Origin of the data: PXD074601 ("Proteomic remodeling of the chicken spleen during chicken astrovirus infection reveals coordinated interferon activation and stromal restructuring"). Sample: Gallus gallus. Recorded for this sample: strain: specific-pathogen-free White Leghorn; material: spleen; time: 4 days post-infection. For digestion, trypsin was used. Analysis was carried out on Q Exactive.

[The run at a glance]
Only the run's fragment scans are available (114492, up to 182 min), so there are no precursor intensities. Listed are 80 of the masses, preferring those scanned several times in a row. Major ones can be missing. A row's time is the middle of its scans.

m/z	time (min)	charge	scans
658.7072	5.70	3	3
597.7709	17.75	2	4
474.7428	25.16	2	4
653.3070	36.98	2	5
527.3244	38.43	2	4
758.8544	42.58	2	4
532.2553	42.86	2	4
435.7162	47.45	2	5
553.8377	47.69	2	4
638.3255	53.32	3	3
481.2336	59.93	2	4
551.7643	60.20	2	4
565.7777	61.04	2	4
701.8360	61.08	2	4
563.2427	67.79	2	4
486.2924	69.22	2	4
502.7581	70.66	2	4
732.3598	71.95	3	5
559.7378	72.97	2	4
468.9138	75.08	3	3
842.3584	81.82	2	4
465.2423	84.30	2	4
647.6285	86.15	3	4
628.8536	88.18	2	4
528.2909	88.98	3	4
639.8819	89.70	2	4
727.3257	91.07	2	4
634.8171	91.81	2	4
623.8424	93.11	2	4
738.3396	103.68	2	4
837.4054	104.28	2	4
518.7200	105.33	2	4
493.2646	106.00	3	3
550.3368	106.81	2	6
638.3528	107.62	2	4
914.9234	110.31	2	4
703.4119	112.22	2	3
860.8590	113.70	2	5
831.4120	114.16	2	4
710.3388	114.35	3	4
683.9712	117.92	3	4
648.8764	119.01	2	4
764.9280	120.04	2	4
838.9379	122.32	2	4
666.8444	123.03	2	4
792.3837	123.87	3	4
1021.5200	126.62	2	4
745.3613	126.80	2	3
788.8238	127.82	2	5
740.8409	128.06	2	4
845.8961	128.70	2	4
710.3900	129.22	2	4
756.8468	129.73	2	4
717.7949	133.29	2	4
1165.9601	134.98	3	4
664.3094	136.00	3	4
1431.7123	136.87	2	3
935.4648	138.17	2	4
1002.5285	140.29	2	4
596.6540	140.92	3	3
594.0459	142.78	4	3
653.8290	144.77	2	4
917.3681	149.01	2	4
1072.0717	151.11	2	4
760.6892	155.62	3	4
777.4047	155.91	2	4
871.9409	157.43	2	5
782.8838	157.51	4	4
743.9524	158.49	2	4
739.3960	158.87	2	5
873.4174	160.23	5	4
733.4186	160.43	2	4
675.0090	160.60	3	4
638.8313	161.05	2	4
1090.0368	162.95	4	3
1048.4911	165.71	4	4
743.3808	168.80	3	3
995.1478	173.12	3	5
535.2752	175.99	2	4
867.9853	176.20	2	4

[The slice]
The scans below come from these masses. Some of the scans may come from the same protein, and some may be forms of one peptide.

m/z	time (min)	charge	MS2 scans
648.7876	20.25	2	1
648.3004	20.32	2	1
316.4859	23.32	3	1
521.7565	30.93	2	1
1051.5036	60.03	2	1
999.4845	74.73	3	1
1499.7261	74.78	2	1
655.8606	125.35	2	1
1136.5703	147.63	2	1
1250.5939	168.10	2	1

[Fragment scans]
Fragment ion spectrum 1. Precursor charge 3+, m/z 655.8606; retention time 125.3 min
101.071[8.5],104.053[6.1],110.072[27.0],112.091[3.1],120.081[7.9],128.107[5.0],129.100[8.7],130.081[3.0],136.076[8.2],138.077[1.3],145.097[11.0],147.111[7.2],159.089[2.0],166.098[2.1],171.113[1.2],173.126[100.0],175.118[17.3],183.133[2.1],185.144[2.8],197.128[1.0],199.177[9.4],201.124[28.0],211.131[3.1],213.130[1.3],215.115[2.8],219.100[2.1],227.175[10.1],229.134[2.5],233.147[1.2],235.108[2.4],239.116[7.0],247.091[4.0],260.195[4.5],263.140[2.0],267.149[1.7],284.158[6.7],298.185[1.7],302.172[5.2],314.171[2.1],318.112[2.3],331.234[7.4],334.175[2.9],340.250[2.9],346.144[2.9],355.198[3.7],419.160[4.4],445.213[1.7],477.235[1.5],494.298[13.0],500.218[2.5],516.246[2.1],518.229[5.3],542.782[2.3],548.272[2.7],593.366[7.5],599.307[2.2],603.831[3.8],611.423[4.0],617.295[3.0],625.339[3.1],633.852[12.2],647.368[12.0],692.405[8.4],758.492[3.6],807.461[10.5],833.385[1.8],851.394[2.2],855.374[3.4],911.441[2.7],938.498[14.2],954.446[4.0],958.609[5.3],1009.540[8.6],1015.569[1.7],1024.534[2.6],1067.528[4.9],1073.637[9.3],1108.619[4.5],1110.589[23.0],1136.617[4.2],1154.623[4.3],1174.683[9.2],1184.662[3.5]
Proposed peptides: no confident match
Part of the spectrum fits: TVTAMDVVYALK, 2+, precursor 655.85. Ions: 201.124: b2+, 260.195: y2+, 302.172: b3+, 331.234: y3+, 494.298: y4+, 593.366: y5+, 807.461: y7+, 938.498: y8+, 1009.540: y9+, 1110.589: y10+

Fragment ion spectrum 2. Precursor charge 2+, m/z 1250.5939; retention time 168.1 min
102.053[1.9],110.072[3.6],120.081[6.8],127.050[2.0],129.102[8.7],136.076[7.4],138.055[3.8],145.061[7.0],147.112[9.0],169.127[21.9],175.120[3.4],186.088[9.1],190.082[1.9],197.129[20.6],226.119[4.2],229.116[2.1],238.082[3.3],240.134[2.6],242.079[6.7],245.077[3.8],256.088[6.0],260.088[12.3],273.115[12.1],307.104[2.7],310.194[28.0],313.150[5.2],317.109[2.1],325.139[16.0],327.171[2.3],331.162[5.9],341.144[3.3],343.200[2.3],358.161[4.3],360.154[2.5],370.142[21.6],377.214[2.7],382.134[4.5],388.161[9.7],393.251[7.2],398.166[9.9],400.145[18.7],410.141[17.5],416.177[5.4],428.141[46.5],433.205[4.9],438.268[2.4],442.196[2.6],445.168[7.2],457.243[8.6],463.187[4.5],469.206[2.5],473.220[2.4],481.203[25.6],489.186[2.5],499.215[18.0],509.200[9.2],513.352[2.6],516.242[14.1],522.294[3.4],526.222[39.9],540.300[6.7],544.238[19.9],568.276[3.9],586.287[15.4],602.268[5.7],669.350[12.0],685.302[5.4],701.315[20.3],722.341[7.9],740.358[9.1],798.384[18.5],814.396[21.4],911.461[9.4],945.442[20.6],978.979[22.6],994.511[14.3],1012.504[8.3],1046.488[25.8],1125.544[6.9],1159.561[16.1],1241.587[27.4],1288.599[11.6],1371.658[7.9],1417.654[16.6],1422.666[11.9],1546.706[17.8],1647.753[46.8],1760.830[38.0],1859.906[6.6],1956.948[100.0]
Proposed peptides:
* QGSN[Deamidated]GVPVLTEEELTMLDEFYK	0.95
Assignments: 102.053: imm. E, 120.081: imm. F, 127.050: internal GS-H2O, 129.102: y1-H2O+, 136.076: imm. Y, 145.061: internal GS, 147.112: y1+, 186.088: b2+, 197.129: internal VP, 242.079: internal GSN[Deamidated]-H2O, 245.077: internal DE, 256.088: b3-NH3+, 260.088: internal GSN[Deamidated], 273.115: b3+, 317.109: internal GSN[Deamidated]G, 358.161: internal LDE, 370.142: b4-H2O+, 428.141: b5-NH3+, 445.168: b5+, 457.243: y3+, 489.186: internal TEEE, 516.242: a6+, 526.222: b6-H2O+, 540.300: internal PVLTE, 544.238: b6+, 568.276: y4-H2O+, 586.287: y4+, 669.350: internal PVLTEE, 701.315: y5+, 722.341: b8-H2O+, 740.358: b8+, 814.396: y6+, 945.442: y7+, 978.979: y16++, 1046.488: y8+, 1159.561: y9+, 1241.587: prec-H2O++, 1288.599: y10+, 1417.654: y11+, 1546.706: y12+, 1647.753: y13+, 1760.830: y14+, 1859.906: y15+, 1956.948: y16+

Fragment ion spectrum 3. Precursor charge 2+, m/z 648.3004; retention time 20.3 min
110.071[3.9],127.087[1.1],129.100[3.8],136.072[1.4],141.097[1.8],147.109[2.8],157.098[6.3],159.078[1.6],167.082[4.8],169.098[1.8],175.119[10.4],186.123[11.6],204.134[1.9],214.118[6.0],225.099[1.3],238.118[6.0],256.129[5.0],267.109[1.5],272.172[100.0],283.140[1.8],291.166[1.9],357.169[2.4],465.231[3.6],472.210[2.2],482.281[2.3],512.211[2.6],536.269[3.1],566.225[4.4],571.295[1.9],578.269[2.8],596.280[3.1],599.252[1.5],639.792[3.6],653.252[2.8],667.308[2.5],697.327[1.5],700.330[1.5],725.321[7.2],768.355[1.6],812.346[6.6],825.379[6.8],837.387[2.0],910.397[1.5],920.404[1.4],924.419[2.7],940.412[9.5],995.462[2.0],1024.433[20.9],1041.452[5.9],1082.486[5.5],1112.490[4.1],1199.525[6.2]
Proposed peptides:
* PSATNGTMASSSGK	0.99
Assignments: 157.098: a2+, 167.082: b2-H2O+, 186.123: y2-H2O+, 204.134: y2+, 238.118: b3-H2O+, 256.129: b3+, 291.166: y3+, 465.231: y5+, 536.269: y6+, 667.308: y7+, 768.355: y8+, 825.379: y9+
Apparently also in the isolation window: NVSASHESPDPR, 2+, precursor 648.30. Ions: 175.119: y1+, 214.118: b2+, 272.172: y2+, 596.280: b6+, 700.330: y6+, 725.321: b7+, 837.387: y7+, 924.419: y8+, 1024.433: b10+, 1082.486: y10+

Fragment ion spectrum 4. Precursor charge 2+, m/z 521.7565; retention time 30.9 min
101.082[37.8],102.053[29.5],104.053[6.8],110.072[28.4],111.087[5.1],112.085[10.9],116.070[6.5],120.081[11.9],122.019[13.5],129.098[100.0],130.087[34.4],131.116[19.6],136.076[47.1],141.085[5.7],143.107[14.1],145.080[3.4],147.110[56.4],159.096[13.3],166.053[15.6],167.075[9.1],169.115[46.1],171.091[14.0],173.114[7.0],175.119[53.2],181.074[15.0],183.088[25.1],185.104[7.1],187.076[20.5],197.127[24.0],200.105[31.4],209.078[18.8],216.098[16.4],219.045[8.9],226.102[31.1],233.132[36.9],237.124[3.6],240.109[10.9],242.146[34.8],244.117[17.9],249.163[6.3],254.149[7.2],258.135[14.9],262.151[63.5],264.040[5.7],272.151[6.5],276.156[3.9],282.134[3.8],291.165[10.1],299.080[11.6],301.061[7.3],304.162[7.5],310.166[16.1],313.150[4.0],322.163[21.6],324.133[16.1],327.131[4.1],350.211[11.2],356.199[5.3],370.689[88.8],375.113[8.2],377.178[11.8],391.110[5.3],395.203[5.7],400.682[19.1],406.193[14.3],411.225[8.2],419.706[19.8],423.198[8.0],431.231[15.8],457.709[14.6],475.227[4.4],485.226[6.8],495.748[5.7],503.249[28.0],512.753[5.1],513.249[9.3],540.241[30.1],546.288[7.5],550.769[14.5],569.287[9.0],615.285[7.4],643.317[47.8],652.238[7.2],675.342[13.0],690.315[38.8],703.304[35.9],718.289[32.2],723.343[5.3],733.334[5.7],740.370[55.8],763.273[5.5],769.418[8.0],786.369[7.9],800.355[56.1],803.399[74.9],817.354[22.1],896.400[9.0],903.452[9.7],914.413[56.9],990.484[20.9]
Proposed peptides:
* KPVC[Methylthio]GTTYK	0.99
Assignments: 130.087: y1-NH3+, 136.076: imm. Y, 147.110: y1+, 411.225: y3+, 457.709: y8++, 512.753: prec-H2O++, 513.249: prec-NH3++, 569.287: y5+, 718.289: y6+, 733.334: b7+, 817.354: y7+, 896.400: b8+, 914.413: y8+

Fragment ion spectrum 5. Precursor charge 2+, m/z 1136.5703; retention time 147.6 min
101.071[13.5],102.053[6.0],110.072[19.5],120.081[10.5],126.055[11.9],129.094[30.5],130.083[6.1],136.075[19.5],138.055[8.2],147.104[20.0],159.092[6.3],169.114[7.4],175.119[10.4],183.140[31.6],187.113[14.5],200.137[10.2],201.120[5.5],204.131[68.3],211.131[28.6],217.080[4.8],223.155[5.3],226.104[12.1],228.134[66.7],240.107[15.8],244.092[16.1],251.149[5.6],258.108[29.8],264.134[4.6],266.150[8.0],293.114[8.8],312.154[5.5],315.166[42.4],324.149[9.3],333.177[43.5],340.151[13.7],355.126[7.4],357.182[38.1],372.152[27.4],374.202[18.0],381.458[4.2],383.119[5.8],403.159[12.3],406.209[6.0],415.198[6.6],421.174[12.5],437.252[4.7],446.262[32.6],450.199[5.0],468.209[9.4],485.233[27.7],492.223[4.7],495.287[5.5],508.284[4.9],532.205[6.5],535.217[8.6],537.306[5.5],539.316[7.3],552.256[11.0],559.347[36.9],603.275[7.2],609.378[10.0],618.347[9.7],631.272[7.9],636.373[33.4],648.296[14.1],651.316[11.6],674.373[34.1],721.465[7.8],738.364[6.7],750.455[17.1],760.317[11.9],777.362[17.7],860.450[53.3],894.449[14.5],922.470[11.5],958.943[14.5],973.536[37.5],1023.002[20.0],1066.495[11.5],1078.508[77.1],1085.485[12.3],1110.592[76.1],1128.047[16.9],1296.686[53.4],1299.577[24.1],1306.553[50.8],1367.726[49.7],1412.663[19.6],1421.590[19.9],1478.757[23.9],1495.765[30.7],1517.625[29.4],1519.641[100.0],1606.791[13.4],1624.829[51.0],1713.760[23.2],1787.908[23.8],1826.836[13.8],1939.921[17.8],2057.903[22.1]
Proposed peptides:
* LNEQYEQASVHLWDLLEGK	0.99
Assignments: 101.071: imm. Q, 110.072: imm. H, 136.075: imm. Y, 159.092: imm. W, 200.137: a2+, 204.131: y2+, 223.155: internal HL-CO, 228.134: b2+, 244.092: internal NE, 251.149: internal HL, 258.108: internal EQ, 293.114: internal YE, 315.166: y3-H2O+, 333.177: y3+, 340.151: b3-NH3+, 357.182: b3+, 372.152: internal NEQ, 403.159: internal EQY-H2O, 415.198: internal LWD, 421.174: internal EQY, 437.252: internal SVHL, 446.262: y4+, 468.209: b4-NH3+, 485.233: b4+, 535.217: internal NEQY, 552.256: internal HLWD, 559.347: y5+, 631.272: b5-NH3+, 648.296: b5+, 674.373: y6+, 760.317: b6-NH3+, 860.450: y7+, 894.449: y15++, 973.536: y8+, 1023.002: y17++, 1110.592: y9+, 1128.047: prec-NH3++, 1296.686: y11+, 1299.577: b11+, 1367.726: y12+, 1412.663: b12+, 1478.757: y13-NH3+, 1495.765: y13+, 1606.791: y14-H2O+, 1624.829: y14+, 1713.760: b14+, 1787.908: y15+, 1826.836: b15+, 1939.921: b16+

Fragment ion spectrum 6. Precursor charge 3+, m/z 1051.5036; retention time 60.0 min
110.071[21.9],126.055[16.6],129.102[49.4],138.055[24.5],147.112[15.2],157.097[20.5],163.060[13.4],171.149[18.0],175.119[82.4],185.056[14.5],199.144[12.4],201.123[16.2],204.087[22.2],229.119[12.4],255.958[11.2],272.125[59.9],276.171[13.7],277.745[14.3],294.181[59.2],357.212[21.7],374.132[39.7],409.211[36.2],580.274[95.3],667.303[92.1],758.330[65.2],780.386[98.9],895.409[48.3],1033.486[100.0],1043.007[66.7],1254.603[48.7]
Proposed peptides: no confident match

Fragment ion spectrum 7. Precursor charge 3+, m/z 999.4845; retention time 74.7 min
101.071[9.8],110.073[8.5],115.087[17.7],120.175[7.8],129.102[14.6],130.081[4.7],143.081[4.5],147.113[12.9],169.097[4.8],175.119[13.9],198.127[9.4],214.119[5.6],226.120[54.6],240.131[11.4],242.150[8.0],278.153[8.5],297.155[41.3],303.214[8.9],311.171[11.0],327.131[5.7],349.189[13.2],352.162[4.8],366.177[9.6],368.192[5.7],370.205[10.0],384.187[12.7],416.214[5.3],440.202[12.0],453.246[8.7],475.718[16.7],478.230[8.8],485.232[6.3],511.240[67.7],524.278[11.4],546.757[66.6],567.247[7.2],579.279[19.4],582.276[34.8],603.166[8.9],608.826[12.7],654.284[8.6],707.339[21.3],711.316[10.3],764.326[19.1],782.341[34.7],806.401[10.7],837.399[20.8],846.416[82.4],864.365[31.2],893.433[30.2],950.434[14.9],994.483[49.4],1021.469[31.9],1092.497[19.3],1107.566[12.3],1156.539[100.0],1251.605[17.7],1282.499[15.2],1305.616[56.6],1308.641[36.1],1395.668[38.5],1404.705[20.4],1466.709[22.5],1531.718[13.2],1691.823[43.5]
Proposed peptides:
* AGPGGNEQAPAAAAAAPQASGGSITSVQTEAMK	0.99
Assignments: 101.071: a2+, 115.087: internal AA-CO, 129.102: y1-H2O+, 143.081: internal AA, 147.113: y1+, 169.097: internal AP, 198.127: a3+, 214.119: internal AAA, 226.120: b3+, 278.153: y2+, 297.155: internal QAP, 311.171: internal APAA, 349.189: y3+, 368.192: internal QAPA, 384.187: internal PQAS, 416.214: internal TSVQ, 453.246: internal PAAAAA, 478.230: y4+, 579.279: y5+, 707.339: y6+, 764.326: b9-H2O+, 782.341: b9+, 806.401: y7+, 837.399: y17-H2O++, 846.416: y17++, 893.433: y8+, 950.434: b11+, 994.483: y9+, 1021.469: b12+, 1092.497: b13+, 1107.566: y10+, 1251.605: y12+, 1305.616: b16+, 1308.641: y13+, 1395.668: y14+, 1466.709: y15+, 1691.823: y17+

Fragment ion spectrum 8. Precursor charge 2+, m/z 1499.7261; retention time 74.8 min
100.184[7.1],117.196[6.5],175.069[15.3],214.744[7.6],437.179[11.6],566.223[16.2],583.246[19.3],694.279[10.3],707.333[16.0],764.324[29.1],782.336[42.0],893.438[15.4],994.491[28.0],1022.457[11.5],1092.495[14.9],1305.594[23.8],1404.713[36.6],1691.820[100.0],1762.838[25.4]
Proposed peptides:
* AGPGGNEQAPAAAAAAPQASGGSITSVQTEAMK via the M+2 peak	0.90
Assignments: 437.179: b6-NH3+, 566.223: b7-NH3+, 583.246: b7+, 694.279: b8-NH3+, 707.333: y6+, 764.324: b9-H2O+, 782.336: b9+, 893.438: y8+, 994.491: y9+, 1092.495: b13+, 1305.594: b16+, 1691.820: y17+, 1762.838: y18+

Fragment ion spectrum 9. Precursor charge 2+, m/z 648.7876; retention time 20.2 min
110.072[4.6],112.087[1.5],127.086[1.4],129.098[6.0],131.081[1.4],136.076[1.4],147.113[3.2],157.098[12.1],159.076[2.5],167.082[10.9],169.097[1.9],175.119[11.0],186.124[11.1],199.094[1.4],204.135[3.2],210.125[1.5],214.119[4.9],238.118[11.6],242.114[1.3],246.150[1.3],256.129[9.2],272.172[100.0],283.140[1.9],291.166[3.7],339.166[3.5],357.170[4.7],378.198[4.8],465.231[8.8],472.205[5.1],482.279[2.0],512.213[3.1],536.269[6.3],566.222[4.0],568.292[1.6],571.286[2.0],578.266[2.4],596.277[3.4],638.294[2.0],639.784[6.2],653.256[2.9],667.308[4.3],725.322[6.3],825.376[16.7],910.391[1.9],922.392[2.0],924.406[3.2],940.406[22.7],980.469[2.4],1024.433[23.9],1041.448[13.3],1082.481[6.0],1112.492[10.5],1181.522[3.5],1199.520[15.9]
Relative to scan 3, the neutral mass is about 0.97 Da heavier. Shared peaks include scan 3's b3+, y2+, y3+, y5+, y6+, y7+ and y9+.
Proposed peptides:
* PSATN[Deamidated]GTMASSSGK	0.99
Assignments: 131.081: internal SA-CO, 147.113: y1+, 157.098: a2+, 159.076: internal SA, 167.082: b2-H2O+, 186.124: y2-H2O+, 204.135: y2+, 238.118: b3-H2O+, 256.129: b3+, 291.166: y3+, 339.166: b4-H2O+, 378.198: y4+, 465.231: y5+, 472.205: b5+, 536.269: y6+, 639.784: prec-H2O++, 667.308: y7+, 825.376: y9+, 922.392: y10-H2O+, 940.406: y10+, 1024.433: y11-NH3+, 1041.448: y11+, 1112.492: y12+, 1181.522: y13-H2O+, 1199.520: y13+

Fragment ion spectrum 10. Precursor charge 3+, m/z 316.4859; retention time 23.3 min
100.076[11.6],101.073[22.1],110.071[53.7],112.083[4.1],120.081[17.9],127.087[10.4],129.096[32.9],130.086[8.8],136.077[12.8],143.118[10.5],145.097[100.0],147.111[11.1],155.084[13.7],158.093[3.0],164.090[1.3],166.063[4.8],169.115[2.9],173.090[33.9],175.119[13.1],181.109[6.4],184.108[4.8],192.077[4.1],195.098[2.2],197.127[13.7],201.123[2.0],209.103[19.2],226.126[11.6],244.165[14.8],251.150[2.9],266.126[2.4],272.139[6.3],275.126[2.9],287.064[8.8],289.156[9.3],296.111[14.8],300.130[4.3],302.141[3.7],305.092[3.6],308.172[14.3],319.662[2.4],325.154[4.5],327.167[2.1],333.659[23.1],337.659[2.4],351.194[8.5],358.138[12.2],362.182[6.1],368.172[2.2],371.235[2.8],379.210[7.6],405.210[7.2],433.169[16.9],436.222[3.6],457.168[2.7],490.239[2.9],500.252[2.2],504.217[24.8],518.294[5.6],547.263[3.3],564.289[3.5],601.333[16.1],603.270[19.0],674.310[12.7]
Proposed peptides:
* TATAVAHC[Methylthio]K	0.99
Assignments: 110.071: imm. H, 130.086: y1-NH3+, 145.097: a2+, 147.111: y1+, 155.084: b2-H2O+, 173.090: b2+, 181.109: internal AH-CO, 209.103: internal AH, 287.064: internal HC[Methylthio], 296.111: y2+, 302.141: y5++, 308.172: internal VAH, 327.167: b4-H2O+, 337.659: y6++, 379.210: internal AVAH, 433.169: y3+, 457.168: internal VAHC[Methylthio], 603.270: y5+, 674.310: y6+

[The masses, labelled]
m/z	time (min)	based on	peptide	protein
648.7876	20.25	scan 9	PSATN[Deamidated]GTMASSSGK	CAPRIN1
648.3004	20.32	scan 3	PSATNGTMASSSGK	CAPRIN1
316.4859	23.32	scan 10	TATAVAHC[Methylthio]K	RPS16
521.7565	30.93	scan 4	KPVC[Methylthio]GTTYK	CAPRIN1
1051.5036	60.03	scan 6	unknown	-
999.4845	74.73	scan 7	AGPGGNEQAPAAAAAAPQASGGSITSVQTEAMK	CAPRIN1
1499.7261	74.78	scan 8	AGPGGNEQAPAAAAAAPQASGGSITSVQTEAMK via the M+2 peak	CAPRIN1
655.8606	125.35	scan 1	unknown	-
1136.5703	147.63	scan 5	LNEQYEQASVHLWDLLEGK	CAPRIN1
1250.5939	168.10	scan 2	QGSN[Deamidated]GVPVLTEEELTMLDEFYK	CAPRIN1

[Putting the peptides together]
- Scans 2, 3, 4, 5, 7, 8 and 9: 5 peptides of Cell cycle associated protein 1 (CAPRIN1, Q5XNV3). These scans cover residues 2-48, 163-184, 196-214 and 216-224 of its 702 residues.